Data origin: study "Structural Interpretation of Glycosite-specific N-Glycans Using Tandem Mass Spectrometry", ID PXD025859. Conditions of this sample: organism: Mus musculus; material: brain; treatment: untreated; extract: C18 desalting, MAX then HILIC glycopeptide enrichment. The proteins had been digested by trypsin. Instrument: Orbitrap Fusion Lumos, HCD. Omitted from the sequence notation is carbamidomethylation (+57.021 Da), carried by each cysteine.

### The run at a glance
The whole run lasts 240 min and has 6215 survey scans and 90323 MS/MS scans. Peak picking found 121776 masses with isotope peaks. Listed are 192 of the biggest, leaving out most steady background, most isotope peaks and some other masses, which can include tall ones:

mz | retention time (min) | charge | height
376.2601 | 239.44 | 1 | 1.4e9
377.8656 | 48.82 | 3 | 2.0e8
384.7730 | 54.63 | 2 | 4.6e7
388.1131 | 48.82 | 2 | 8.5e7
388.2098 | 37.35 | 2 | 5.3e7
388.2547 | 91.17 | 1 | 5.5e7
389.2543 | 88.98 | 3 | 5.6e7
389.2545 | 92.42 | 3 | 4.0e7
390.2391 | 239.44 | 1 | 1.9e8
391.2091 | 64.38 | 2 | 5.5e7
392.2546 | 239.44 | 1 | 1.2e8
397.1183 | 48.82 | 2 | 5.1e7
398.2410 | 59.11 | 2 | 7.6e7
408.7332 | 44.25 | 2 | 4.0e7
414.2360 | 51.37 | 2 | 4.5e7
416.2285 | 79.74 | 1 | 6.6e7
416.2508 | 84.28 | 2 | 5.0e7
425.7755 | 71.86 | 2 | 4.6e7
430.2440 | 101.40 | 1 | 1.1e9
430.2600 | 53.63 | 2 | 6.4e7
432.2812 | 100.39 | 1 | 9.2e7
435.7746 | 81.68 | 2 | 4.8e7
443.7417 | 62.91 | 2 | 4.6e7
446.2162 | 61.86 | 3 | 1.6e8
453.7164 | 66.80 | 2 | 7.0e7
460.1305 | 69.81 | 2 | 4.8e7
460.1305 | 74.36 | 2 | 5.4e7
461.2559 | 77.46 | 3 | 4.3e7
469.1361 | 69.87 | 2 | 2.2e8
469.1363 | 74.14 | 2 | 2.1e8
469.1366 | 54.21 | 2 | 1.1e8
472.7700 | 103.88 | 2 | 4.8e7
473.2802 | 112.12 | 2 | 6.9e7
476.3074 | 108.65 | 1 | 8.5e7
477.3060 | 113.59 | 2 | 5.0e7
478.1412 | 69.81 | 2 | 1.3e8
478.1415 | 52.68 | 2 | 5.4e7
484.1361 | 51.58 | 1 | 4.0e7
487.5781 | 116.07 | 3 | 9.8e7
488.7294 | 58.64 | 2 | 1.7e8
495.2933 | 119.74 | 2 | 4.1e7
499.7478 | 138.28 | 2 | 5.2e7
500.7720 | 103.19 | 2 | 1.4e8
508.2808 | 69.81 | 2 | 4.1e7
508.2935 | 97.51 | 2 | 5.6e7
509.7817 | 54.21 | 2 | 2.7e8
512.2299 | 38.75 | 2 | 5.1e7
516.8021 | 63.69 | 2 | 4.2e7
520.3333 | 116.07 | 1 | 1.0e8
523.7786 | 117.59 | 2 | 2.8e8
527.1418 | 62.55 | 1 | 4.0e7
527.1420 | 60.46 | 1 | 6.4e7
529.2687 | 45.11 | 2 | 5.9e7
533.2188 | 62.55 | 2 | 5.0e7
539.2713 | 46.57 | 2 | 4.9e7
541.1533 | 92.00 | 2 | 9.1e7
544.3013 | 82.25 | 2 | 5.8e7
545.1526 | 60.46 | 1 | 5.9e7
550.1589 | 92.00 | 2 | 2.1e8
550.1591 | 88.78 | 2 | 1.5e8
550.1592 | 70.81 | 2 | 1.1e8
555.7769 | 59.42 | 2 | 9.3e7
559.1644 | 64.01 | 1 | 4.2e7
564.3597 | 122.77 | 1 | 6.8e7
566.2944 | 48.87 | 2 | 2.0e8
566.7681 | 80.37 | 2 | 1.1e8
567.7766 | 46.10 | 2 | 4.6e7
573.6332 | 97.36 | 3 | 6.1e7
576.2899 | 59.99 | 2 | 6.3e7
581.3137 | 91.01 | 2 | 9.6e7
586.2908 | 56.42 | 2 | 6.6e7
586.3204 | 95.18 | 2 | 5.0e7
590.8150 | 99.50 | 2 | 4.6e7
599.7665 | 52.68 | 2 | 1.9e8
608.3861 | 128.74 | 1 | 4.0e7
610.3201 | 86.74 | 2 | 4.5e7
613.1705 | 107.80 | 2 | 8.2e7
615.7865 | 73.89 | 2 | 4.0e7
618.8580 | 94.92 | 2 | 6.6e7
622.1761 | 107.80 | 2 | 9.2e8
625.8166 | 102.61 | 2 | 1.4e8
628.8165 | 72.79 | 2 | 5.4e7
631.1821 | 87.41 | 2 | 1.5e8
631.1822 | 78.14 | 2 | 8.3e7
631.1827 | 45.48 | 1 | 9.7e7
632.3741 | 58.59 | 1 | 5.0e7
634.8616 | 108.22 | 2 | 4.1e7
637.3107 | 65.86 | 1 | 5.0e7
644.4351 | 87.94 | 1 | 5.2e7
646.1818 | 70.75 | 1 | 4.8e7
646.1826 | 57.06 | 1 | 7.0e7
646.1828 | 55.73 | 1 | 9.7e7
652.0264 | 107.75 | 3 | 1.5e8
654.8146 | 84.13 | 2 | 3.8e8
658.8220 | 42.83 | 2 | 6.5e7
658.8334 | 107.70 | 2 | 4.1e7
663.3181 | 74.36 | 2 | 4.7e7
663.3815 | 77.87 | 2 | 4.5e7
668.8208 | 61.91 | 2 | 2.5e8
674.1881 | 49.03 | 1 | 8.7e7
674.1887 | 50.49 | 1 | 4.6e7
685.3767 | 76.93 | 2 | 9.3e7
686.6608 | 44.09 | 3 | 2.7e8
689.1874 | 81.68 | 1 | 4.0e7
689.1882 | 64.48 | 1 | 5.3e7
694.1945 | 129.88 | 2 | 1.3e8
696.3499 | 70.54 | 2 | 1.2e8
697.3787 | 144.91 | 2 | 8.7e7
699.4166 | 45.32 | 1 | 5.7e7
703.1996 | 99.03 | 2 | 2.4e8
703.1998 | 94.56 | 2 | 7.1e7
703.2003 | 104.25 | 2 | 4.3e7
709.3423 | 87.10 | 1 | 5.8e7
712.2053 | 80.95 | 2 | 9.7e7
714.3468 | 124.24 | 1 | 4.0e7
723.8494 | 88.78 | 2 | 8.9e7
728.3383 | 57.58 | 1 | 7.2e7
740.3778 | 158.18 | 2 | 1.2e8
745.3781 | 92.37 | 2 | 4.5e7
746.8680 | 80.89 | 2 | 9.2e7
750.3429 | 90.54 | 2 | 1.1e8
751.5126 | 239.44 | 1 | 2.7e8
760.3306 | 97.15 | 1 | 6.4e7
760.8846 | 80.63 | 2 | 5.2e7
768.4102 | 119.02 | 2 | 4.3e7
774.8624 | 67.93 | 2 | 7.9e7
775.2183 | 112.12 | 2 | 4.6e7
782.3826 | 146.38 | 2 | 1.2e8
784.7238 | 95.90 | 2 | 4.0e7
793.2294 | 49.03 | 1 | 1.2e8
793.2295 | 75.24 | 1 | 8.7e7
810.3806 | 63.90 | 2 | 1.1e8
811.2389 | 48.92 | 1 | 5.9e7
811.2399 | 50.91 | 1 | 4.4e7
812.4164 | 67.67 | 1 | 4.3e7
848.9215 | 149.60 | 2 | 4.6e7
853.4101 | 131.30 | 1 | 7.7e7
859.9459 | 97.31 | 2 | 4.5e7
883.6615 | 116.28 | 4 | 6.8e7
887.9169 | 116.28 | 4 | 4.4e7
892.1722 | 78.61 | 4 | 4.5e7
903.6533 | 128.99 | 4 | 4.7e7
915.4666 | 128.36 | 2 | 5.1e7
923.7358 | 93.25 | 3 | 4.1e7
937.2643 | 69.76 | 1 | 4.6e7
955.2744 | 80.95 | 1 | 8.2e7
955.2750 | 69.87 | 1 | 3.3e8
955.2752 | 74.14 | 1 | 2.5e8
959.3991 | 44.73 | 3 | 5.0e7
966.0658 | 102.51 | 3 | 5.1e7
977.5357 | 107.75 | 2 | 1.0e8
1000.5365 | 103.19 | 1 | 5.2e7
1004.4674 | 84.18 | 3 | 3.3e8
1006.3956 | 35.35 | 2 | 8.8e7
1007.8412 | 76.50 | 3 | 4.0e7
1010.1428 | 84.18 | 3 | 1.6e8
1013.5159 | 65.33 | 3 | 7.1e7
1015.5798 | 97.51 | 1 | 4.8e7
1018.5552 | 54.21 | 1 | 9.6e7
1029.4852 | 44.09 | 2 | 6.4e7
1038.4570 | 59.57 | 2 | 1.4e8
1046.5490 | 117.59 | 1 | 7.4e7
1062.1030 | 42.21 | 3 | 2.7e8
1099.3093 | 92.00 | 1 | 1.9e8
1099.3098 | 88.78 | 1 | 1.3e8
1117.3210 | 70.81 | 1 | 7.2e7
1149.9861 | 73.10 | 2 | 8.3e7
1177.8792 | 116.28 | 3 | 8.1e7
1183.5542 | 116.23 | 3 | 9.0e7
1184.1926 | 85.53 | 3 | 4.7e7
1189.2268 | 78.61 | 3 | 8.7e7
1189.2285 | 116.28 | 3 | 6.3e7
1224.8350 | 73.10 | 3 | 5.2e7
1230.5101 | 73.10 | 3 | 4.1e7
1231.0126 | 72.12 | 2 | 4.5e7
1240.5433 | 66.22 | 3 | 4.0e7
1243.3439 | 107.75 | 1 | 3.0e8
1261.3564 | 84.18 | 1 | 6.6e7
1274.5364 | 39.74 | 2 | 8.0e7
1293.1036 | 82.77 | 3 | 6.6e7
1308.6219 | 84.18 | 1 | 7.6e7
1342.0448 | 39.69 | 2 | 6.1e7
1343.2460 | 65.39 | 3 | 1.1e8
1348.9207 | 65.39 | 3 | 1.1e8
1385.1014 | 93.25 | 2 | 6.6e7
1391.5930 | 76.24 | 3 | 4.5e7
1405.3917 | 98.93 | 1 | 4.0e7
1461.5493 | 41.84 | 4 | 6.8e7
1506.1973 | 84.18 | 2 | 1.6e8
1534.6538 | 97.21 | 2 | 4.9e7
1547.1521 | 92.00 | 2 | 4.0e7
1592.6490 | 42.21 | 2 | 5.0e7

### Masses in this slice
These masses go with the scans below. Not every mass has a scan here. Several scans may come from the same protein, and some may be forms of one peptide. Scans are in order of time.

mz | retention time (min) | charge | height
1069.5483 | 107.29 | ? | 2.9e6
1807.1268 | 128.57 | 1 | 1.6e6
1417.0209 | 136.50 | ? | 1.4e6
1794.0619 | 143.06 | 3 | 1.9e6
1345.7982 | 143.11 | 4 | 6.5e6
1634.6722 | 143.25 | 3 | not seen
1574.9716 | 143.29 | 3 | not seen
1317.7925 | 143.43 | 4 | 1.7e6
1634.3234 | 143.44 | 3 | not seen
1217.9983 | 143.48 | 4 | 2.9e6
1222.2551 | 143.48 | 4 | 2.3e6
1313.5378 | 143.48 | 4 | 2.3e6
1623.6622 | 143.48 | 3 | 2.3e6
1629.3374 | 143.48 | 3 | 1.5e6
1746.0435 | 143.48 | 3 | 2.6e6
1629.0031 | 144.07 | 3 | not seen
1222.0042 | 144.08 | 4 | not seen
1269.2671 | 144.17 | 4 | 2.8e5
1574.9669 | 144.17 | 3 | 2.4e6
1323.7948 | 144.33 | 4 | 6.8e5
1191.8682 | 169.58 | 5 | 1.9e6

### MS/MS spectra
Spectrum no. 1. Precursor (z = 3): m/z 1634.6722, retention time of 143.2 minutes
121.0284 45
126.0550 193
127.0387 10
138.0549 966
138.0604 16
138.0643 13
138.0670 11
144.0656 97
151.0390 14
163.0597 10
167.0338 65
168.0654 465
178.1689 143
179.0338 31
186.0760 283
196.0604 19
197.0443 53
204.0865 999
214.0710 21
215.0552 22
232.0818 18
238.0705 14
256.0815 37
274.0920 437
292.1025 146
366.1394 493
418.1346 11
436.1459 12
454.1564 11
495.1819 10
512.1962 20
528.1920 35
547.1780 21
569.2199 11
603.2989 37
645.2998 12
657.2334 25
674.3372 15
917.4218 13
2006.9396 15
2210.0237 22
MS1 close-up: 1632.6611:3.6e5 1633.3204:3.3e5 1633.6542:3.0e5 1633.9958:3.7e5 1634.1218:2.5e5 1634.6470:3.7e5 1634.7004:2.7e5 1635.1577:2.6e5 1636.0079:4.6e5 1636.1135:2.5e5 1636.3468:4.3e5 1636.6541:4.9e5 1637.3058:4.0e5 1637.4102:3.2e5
Proposed sequence: not identified

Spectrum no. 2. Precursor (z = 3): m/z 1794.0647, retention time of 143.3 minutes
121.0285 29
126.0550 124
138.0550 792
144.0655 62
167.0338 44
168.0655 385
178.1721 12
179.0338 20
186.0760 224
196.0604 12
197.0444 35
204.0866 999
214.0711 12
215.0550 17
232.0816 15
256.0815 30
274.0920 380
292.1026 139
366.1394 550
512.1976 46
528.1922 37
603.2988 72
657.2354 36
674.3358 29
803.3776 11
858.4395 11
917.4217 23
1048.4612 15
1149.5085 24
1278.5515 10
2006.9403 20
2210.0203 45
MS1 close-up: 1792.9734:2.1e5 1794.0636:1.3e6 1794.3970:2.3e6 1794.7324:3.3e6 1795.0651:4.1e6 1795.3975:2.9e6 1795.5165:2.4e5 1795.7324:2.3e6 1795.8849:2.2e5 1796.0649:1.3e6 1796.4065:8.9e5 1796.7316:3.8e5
Proposed sequence: AVISMLNETMNEAPEETK, glycosylated (about 3373 Da of glycan, composition uncertain)
Estimated confidence: 90%
Assigned peaks: 138.0550 = ox HexNAc fragment, 144.0655 = ox HexNAc fragment, 168.0655 = ox HexNAc-2H2O, 186.0760 = ox HexNAc-H2O, 204.0866 = ox HexNAc, 274.0920 = ox NeuAc-H2O, 292.1026 = ox NeuAc, 366.1394 = ox HexHexNAc, 512.1976 = ox HexHexNAcFuc, 528.1922 = ox Hex2HexNAc, 603.2988 = y5, 657.2354 = ox HexHexNAcNeuAc, 674.3358 = y6, 803.3776 = y7, 858.4395 = b8, 917.4217 = y8, 1048.4612 = y9, 1149.5085 = y10, 1278.5515 = y11, 2006.9403 = Y0, 2210.0203 = Y1

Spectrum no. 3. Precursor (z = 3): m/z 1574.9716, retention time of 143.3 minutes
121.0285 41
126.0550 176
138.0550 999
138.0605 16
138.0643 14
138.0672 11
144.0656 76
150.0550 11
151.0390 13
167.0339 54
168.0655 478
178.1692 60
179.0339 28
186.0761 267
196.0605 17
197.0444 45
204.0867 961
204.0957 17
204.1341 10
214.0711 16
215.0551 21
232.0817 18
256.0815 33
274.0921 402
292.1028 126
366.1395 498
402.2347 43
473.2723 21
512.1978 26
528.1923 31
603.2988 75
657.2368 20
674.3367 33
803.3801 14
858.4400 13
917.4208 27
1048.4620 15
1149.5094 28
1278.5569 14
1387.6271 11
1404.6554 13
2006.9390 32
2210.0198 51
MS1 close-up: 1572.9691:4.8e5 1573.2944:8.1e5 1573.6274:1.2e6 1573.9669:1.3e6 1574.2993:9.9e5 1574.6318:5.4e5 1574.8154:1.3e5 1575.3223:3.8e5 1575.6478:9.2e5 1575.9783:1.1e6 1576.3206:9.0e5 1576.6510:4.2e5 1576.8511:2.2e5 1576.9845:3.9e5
Proposed sequence: AVISMLN(+2715.96)ETMNEAPEETK
Estimated confidence: 90%
Assigned peaks: 138.0550 = ox HexNAc fragment, 144.0656 = ox HexNAc fragment, 168.0655 = ox HexNAc-2H2O, 186.0761 = ox HexNAc-H2O, 204.0867 = ox HexNAc, 274.0921 = ox NeuAc-H2O, 292.1028 = ox NeuAc, 366.1395 = ox HexHexNAc, 512.1978 = ox HexHexNAcFuc, 528.1923 = ox Hex2HexNAc, 603.2988 = y5, 657.2368 = ox HexHexNAcNeuAc, 674.3367 = y6, 803.3801 = y7, 858.4400 = b8, 917.4208 = y8, 1048.4620 = y9, 1149.5094 = y10, 1278.5569 = y11, 1387.6271 = b13-NH3, 1404.6554 = b13, 2006.9390 = Y0, 2210.0198 = Y1

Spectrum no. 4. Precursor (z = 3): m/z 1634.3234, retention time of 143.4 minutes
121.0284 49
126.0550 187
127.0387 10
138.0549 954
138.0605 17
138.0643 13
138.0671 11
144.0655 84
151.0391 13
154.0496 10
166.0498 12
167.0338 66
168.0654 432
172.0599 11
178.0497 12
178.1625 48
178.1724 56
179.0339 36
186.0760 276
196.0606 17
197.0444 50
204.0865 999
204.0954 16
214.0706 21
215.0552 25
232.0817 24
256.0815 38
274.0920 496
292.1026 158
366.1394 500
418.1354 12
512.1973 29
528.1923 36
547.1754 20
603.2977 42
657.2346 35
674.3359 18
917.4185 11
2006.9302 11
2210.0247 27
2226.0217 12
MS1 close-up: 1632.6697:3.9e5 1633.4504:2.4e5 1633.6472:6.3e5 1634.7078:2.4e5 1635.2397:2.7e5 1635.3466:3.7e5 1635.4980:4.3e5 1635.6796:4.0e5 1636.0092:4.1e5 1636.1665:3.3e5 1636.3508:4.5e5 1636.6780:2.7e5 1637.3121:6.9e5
Proposed sequence: no reliable match

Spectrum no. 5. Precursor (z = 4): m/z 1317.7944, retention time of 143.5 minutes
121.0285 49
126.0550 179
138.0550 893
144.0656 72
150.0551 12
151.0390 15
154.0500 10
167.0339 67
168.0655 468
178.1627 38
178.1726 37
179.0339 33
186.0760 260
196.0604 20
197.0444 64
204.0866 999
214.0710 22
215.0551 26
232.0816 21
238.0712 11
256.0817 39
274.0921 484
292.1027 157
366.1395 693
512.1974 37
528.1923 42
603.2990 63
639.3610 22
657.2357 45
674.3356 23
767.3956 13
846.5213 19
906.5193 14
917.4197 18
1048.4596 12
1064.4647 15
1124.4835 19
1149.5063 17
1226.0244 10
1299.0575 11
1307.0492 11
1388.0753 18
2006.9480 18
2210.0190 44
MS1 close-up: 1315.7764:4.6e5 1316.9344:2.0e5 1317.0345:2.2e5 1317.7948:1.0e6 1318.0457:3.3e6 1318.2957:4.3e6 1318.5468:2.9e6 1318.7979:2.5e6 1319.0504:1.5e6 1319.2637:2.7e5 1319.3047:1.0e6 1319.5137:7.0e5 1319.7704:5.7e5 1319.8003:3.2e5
Proposed sequence: AVISMLNETMNEAPEETK with an N-glycan of about 3260 Da, composition not settled, taking the precursor as the M+1 isotope peak
Estimated confidence: 90%
Assigned peaks: 138.0550 = ox HexNAc fragment, 144.0656 = ox HexNAc fragment, 168.0655 = ox HexNAc-2H2O, 186.0760 = ox HexNAc-H2O, 204.0866 = ox HexNAc, 274.0921 = ox NeuAc-H2O, 292.1027 = ox NeuAc, 366.1395 = ox HexHexNAc, 512.1974 = ox HexHexNAcFuc, 528.1923 = ox Hex2HexNAc, 603.2990 = y5, 657.2357 = ox HexHexNAcNeuAc, 674.3356 = y6, 917.4197 = y8, 1048.4596 = y9, 1149.5063 = y10, 2006.9480 = Y0, 2210.0190 = Y1

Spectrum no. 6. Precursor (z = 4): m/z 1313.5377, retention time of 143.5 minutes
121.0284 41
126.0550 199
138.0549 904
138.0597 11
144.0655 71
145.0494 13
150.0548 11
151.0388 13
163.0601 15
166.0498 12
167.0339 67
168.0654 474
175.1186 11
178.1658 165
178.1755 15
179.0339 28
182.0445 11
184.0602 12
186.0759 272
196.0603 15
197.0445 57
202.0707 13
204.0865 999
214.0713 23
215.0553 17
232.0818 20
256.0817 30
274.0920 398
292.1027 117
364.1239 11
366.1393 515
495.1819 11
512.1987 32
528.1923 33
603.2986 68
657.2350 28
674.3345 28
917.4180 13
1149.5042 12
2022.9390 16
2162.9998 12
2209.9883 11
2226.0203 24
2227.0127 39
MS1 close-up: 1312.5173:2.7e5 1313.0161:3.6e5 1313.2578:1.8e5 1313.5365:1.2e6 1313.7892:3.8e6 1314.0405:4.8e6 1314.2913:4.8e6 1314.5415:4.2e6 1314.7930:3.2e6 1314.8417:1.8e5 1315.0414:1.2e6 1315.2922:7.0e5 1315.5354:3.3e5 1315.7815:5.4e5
Proposed sequence: AVISM(+15.99)LNETMNEAPEETK plus an N-glycan near 3227 Da; its composition is open, taking the precursor as the M+1 isotope peak
Estimated confidence: 90%
Assigned peaks: 138.0549 = ox HexNAc fragment, 144.0655 = ox HexNAc fragment, 168.0654 = ox HexNAc-2H2O, 186.0759 = ox HexNAc-H2O, 204.0865 = ox HexNAc, 274.0920 = ox NeuAc-H2O, 292.1027 = ox NeuAc, 366.1393 = ox HexHexNAc, 512.1987 = ox HexHexNAcFuc, 528.1923 = ox Hex2HexNAc, 603.2986 = y5, 657.2350 = ox HexHexNAcNeuAc, 674.3345 = y6, 917.4180 = y8, 1149.5042 = y10, 2022.9390 = Y0, 2226.0203 = Y1, 2227.0127 = Y1 M+1

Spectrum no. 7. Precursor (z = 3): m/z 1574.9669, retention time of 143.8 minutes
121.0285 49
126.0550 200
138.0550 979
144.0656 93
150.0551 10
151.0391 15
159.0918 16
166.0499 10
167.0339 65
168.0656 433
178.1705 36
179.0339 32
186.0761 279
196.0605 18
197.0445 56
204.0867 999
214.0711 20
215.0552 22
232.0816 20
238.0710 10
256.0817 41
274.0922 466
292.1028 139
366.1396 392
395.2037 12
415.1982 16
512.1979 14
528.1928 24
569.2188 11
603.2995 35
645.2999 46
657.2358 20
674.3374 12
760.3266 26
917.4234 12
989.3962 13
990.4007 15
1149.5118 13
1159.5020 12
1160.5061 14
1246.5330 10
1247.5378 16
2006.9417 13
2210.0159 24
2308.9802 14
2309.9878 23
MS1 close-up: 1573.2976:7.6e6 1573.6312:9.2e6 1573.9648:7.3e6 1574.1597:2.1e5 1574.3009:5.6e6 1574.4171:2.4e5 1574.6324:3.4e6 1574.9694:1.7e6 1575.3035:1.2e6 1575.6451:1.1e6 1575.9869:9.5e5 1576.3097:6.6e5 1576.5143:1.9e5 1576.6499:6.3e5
Proposed sequence: AVISMLN(+2715.96)ETMNEAPEETK
Estimated confidence: 90%
Assigned peaks: 138.0550 = ox HexNAc fragment, 144.0656 = ox HexNAc fragment, 168.0656 = ox HexNAc-2H2O, 186.0761 = ox HexNAc-H2O, 204.0867 = ox HexNAc, 274.0922 = ox NeuAc-H2O, 292.1028 = ox NeuAc, 366.1396 = ox HexHexNAc, 512.1979 = ox HexHexNAcFuc, 528.1928 = ox Hex2HexNAc, 603.2995 = y5, 657.2358 = ox HexHexNAcNeuAc, 674.3374 = y6, 917.4234 = y8, 1149.5118 = y10, 2006.9417 = Y0, 2210.0159 = Y1

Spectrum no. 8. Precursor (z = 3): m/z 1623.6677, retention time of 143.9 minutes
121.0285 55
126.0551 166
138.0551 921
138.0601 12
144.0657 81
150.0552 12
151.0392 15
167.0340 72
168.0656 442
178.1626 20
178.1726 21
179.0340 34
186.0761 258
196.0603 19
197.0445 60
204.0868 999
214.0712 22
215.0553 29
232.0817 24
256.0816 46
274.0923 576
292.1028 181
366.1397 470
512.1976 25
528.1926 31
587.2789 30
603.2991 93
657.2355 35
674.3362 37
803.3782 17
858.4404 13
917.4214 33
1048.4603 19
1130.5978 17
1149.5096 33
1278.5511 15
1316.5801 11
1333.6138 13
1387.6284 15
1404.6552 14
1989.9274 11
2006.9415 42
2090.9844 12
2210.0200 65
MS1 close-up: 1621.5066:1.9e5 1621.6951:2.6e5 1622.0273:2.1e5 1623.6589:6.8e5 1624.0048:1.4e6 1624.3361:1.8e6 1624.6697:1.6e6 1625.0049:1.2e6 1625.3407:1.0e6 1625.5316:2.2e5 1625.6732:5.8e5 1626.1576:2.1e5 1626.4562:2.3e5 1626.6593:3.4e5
Proposed sequence: AVISMLNETMNEAPEETK with an N-glycan of about 2862 Da, composition not settled
Estimated confidence: 90%
Assigned peaks: 138.0551 = ox HexNAc fragment, 144.0657 = ox HexNAc fragment, 168.0656 = ox HexNAc-2H2O, 186.0761 = ox HexNAc-H2O, 204.0868 = ox HexNAc, 274.0923 = ox NeuAc-H2O, 292.1028 = ox NeuAc, 366.1397 = ox HexHexNAc, 512.1976 = ox HexHexNAcFuc, 528.1926 = ox Hex2HexNAc, 603.2991 = y5, 657.2355 = ox HexHexNAcNeuAc, 674.3362 = y6, 803.3782 = y7, 858.4404 = b8, 917.4214 = y8, 1048.4603 = y9, 1149.5096 = y10, 1278.5511 = y11, 1316.5801 = b12-NH3, 1333.6138 = b12, 1387.6284 = b13-NH3, 1404.6552 = b13, 2006.9415 = Y0, 2210.0200 = Y1

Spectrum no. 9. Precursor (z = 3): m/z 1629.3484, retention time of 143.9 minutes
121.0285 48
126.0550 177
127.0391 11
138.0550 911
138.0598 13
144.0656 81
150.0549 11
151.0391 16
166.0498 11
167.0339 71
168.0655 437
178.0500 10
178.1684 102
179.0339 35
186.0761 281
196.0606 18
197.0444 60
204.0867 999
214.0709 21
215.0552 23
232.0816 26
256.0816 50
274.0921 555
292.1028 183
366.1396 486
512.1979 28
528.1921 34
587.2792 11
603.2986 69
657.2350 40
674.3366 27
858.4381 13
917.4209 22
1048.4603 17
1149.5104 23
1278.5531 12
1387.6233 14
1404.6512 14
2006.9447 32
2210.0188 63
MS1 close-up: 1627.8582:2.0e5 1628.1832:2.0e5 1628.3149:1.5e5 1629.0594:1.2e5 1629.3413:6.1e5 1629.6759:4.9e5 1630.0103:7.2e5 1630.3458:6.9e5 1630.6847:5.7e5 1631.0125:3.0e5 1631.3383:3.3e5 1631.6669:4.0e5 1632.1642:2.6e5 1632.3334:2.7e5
Proposed sequence: AVISMLNETMNEAPEETK, glycosylated (about 2879 Da of glycan, composition uncertain)
Estimated confidence: 90%
Assigned peaks: 138.0550 = ox HexNAc fragment, 144.0656 = ox HexNAc fragment, 168.0655 = ox HexNAc-2H2O, 186.0761 = ox HexNAc-H2O, 204.0867 = ox HexNAc, 274.0921 = ox NeuAc-H2O, 292.1028 = ox NeuAc, 366.1396 = ox HexHexNAc, 512.1979 = ox HexHexNAcFuc, 528.1921 = ox Hex2HexNAc, 603.2986 = y5, 657.2350 = ox HexHexNAcNeuAc, 674.3366 = y6, 858.4381 = b8, 917.4209 = y8, 1048.4603 = y9, 1149.5104 = y10, 1278.5531 = y11, 1387.6233 = b13-NH3, 1404.6512 = b13, 2006.9447 = Y0, 2210.0188 = Y1

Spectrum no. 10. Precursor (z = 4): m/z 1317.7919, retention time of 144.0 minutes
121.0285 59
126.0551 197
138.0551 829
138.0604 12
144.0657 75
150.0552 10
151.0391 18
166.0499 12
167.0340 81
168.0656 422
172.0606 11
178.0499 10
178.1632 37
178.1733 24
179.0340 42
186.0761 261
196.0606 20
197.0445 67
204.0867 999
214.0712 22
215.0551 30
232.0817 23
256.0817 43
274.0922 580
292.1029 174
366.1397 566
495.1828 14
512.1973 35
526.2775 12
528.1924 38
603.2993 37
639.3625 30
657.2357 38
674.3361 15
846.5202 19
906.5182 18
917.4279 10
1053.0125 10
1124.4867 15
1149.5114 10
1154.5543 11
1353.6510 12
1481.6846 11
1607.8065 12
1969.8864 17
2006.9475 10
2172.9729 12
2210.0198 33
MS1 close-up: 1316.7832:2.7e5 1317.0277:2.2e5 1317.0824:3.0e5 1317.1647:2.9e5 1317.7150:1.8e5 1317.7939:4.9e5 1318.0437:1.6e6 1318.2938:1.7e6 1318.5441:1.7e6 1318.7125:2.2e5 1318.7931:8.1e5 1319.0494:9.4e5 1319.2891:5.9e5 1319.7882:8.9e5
Proposed sequence: AVISMLNETMNEAPEETK plus an N-glycan near 3260 Da; its composition is open, taking the precursor as the M+1 isotope peak
Estimated confidence: 90%
Assigned peaks: 138.0551 = ox HexNAc fragment, 144.0657 = ox HexNAc fragment, 168.0656 = ox HexNAc-2H2O, 186.0761 = ox HexNAc-H2O, 204.0867 = ox HexNAc, 274.0922 = ox NeuAc-H2O, 292.1029 = ox NeuAc, 366.1397 = ox HexHexNAc, 512.1973 = ox HexHexNAcFuc, 528.1924 = ox Hex2HexNAc, 603.2993 = y5, 657.2357 = ox HexHexNAcNeuAc, 674.3361 = y6, 917.4279 = y8, 1149.5114 = y10, 2006.9475 = Y0, 2210.0198 = Y1

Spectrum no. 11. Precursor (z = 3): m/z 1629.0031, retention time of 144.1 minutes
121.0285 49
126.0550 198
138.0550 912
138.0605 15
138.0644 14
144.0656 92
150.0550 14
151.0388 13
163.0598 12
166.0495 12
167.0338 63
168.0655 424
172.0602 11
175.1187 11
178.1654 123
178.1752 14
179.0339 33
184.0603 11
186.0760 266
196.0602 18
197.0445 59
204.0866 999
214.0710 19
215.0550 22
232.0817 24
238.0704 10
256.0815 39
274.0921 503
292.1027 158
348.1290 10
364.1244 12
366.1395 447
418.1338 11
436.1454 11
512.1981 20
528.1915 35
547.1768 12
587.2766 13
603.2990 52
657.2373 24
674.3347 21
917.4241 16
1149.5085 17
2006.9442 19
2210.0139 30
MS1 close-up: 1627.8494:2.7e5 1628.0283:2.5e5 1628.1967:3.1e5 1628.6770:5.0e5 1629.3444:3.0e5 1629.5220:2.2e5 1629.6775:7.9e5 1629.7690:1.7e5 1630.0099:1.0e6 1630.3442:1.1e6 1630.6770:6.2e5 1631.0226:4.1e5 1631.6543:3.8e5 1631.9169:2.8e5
Proposed sequence: AVISMLNETMNEAPEETK carrying about 2878 Da of N-glycan of unsettled composition
Estimated confidence: 90%
Assigned peaks: 138.0550 = ox HexNAc fragment, 144.0656 = ox HexNAc fragment, 168.0655 = ox HexNAc-2H2O, 186.0760 = ox HexNAc-H2O, 204.0866 = ox HexNAc, 274.0921 = ox NeuAc-H2O, 292.1027 = ox NeuAc, 366.1395 = ox HexHexNAc, 512.1981 = ox HexHexNAcFuc, 528.1915 = ox Hex2HexNAc, 603.2990 = y5, 657.2373 = ox HexHexNAcNeuAc, 674.3347 = y6, 917.4241 = y8, 1149.5085 = y10, 2006.9442 = Y0, 2210.0139 = Y1

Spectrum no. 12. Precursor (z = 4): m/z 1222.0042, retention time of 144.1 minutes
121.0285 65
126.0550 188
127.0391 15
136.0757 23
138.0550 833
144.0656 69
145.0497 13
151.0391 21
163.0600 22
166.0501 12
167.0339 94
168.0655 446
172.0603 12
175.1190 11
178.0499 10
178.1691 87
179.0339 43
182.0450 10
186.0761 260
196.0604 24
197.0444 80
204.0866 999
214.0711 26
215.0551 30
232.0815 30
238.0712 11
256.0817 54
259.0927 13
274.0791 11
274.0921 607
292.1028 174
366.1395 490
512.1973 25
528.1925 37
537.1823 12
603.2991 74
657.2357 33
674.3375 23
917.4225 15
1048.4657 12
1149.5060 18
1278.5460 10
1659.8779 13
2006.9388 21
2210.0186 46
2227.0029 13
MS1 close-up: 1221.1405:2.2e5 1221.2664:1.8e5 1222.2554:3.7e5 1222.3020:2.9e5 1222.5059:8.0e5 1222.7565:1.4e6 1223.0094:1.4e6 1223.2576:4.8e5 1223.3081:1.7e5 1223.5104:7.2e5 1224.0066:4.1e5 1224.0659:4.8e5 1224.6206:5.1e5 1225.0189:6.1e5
Proposed sequence: AVISMLNETMNEAPEETK plus an N-glycan near 2878 Da; its composition is open
Estimated confidence: 90%
Assigned peaks: 138.0550 = ox HexNAc fragment, 144.0656 = ox HexNAc fragment, 168.0655 = ox HexNAc-2H2O, 186.0761 = ox HexNAc-H2O, 204.0866 = ox HexNAc, 259.0927 = internal EE, 274.0921 = ox NeuAc-H2O, 292.1028 = ox NeuAc, 366.1395 = ox HexHexNAc, 512.1973 = ox HexHexNAcFuc, 528.1925 = ox Hex2HexNAc, 603.2991 = y5, 657.2357 = ox HexHexNAcNeuAc, 674.3375 = y6, 917.4225 = y8, 1048.4657 = y9, 1149.5060 = y10, 1278.5460 = y11, 2006.9388 = Y0, 2210.0186 = Y1

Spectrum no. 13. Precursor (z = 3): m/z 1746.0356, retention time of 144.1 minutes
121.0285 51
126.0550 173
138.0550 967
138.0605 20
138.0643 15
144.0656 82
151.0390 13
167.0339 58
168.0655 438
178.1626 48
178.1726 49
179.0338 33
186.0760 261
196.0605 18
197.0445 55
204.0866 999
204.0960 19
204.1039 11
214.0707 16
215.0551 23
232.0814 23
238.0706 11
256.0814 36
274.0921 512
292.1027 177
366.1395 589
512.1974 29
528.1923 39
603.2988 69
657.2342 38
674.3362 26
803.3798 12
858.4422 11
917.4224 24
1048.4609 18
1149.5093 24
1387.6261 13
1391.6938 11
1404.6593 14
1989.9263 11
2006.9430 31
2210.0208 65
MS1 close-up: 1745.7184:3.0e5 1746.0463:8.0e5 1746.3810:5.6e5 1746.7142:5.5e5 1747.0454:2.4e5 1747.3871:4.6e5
Proposed sequence: AVISMLNETMNEAPEETK carrying about 3227 Da of N-glycan of unsettled composition, taking the precursor as the M+2 isotope peak
Estimated confidence: 90%
Assigned peaks: 138.0550 = ox HexNAc fragment, 144.0656 = ox HexNAc fragment, 168.0655 = ox HexNAc-2H2O, 186.0760 = ox HexNAc-H2O, 204.0866 = ox HexNAc, 274.0921 = ox NeuAc-H2O, 292.1027 = ox NeuAc, 366.1395 = ox HexHexNAc, 512.1974 = ox HexHexNAcFuc, 528.1923 = ox Hex2HexNAc, 603.2988 = y5, 657.2342 = ox HexHexNAcNeuAc, 674.3362 = y6, 803.3798 = y7, 858.4422 = b8, 917.4224 = y8, 1048.4609 = y9, 1149.5093 = y10, 1387.6261 = b13-NH3, 1404.6593 = b13, 2006.9430 = Y0, 2210.0208 = Y1

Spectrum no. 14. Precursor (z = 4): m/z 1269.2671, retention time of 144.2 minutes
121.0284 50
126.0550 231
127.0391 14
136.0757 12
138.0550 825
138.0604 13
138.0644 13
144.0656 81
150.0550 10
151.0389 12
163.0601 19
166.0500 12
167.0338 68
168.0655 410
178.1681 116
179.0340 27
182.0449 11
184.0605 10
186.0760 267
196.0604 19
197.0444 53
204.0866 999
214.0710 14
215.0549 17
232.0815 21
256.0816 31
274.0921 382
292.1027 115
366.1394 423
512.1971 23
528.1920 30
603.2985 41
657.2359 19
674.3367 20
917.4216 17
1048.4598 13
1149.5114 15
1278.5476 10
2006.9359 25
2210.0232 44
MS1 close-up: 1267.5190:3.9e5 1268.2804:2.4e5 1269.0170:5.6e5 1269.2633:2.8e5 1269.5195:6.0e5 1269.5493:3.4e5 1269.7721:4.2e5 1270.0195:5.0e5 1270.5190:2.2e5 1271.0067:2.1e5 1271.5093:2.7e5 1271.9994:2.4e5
Proposed sequence: AVISMLNETMNEAPEETK with an N-glycan of about 3065 Da, composition not settled, taking the precursor as the M+2 isotope peak
Estimated confidence: 90%
Assigned peaks: 138.0550 = ox HexNAc fragment, 144.0656 = ox HexNAc fragment, 168.0655 = ox HexNAc-2H2O, 186.0760 = ox HexNAc-H2O, 204.0866 = ox HexNAc, 274.0921 = ox NeuAc-H2O, 292.1027 = ox NeuAc, 366.1394 = ox HexHexNAc, 512.1971 = ox HexHexNAcFuc, 528.1920 = ox Hex2HexNAc, 603.2985 = y5, 657.2359 = ox HexHexNAcNeuAc, 674.3367 = y6, 917.4216 = y8, 1048.4598 = y9, 1149.5114 = y10, 1278.5476 = y11, 2006.9359 = Y0, 2210.0232 = Y1

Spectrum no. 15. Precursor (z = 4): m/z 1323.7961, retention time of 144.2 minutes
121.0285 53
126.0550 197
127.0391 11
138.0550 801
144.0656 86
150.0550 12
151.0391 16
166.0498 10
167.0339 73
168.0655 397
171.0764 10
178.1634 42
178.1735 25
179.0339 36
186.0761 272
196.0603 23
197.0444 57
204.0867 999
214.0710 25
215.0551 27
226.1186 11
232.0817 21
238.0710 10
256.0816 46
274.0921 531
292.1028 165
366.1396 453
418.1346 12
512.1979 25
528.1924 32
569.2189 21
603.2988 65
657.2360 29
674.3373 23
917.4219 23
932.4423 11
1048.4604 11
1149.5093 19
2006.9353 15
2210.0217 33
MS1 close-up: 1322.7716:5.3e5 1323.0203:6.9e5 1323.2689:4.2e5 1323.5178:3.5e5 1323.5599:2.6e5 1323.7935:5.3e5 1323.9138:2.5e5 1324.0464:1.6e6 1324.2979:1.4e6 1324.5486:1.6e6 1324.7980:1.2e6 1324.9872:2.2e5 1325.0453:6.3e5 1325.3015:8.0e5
Proposed sequence: AVISMLNETMNEAPEETK plus an N-glycan near 3285 Da; its composition is open
Estimated confidence: 90%
Assigned peaks: 138.0550 = ox HexNAc fragment, 144.0656 = ox HexNAc fragment, 168.0655 = ox HexNAc-2H2O, 186.0761 = ox HexNAc-H2O, 204.0867 = ox HexNAc, 274.0921 = ox NeuAc-H2O, 292.1028 = ox NeuAc, 366.1396 = ox HexHexNAc, 512.1979 = ox HexHexNAcFuc, 528.1924 = ox Hex2HexNAc, 603.2988 = y5, 657.2360 = ox HexHexNAcNeuAc, 674.3373 = y6, 917.4219 = y8, 1048.4604 = y9, 1149.5093 = y10, 2006.9353 = Y0, 2210.0217 = Y1

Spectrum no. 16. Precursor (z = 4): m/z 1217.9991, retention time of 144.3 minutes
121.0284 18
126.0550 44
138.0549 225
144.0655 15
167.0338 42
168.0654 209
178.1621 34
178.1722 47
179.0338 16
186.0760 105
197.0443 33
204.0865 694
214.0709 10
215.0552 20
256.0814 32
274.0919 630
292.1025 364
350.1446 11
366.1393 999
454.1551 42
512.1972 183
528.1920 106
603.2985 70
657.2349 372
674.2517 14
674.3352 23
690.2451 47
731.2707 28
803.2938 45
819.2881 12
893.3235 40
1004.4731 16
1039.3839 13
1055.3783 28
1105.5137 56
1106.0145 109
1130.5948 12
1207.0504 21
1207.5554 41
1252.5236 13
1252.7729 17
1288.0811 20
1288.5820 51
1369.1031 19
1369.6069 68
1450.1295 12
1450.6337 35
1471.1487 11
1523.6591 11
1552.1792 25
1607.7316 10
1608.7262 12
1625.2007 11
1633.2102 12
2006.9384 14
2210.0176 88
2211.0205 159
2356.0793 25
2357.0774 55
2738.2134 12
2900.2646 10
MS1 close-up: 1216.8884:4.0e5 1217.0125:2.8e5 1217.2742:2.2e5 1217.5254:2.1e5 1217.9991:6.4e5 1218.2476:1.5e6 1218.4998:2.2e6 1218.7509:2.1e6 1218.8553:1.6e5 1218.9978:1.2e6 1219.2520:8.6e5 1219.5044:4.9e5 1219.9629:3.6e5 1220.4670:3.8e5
Proposed sequence: no peptide assigned

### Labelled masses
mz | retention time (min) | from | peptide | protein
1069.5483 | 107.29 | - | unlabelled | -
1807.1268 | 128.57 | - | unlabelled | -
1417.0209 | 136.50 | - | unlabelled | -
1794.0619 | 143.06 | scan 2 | AVISMLNETMNEAPEETK, glycosylated (about 3373 Da of glycan, composition uncertain) | Slc1a2
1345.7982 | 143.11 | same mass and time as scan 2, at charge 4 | AVISMLNETMNEAPEETK with an N-glycan of about 3373 Da, composition not settled | Slc1a2
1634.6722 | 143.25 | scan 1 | unlabelled | -
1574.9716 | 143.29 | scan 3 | AVISMLN(+2715.96)ETMNEAPEETK | Slc1a2
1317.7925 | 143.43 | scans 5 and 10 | AVISMLNETMNEAPEETK carrying about 3260 Da of N-glycan of unsettled composition, taking the precursor as the M+1 isotope peak | Slc1a2
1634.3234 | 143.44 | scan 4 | unlabelled | -
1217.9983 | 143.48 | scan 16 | unlabelled | -
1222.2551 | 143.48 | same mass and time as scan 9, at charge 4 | AVISMLNETMNEAPEETK, glycosylated (about 2879 Da of glycan, composition uncertain) | Slc1a2
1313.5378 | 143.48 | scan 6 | AVISM(+15.99)LNETMNEAPEETK plus an N-glycan near 3227 Da; its composition is open, taking the precursor as the M+1 isotope peak | Slc1a2
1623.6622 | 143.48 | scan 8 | AVISMLNETMNEAPEETK plus an N-glycan near 2862 Da; its composition is open | Slc1a2
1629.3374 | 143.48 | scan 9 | AVISMLNETMNEAPEETK carrying about 2879 Da of N-glycan of unsettled composition | Slc1a2
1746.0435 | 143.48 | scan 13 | AVISMLNETMNEAPEETK with an N-glycan of about 3227 Da, composition not settled, taking the precursor as the M+2 isotope peak | Slc1a2
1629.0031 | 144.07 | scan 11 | AVISMLNETMNEAPEETK, glycosylated (about 2878 Da of glycan, composition uncertain) | Slc1a2
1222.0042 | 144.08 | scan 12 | AVISMLNETMNEAPEETK, glycosylated (about 2878 Da of glycan, composition uncertain) | Slc1a2
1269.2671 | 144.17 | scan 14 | AVISMLNETMNEAPEETK plus an N-glycan near 3065 Da; its composition is open, taking the precursor as the M+2 isotope peak | Slc1a2
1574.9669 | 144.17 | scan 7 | AVISMLN(+2715.96)ETMNEAPEETK | Slc1a2
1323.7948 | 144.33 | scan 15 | AVISMLNETMNEAPEETK carrying about 3285 Da of N-glycan of unsettled composition | Slc1a2
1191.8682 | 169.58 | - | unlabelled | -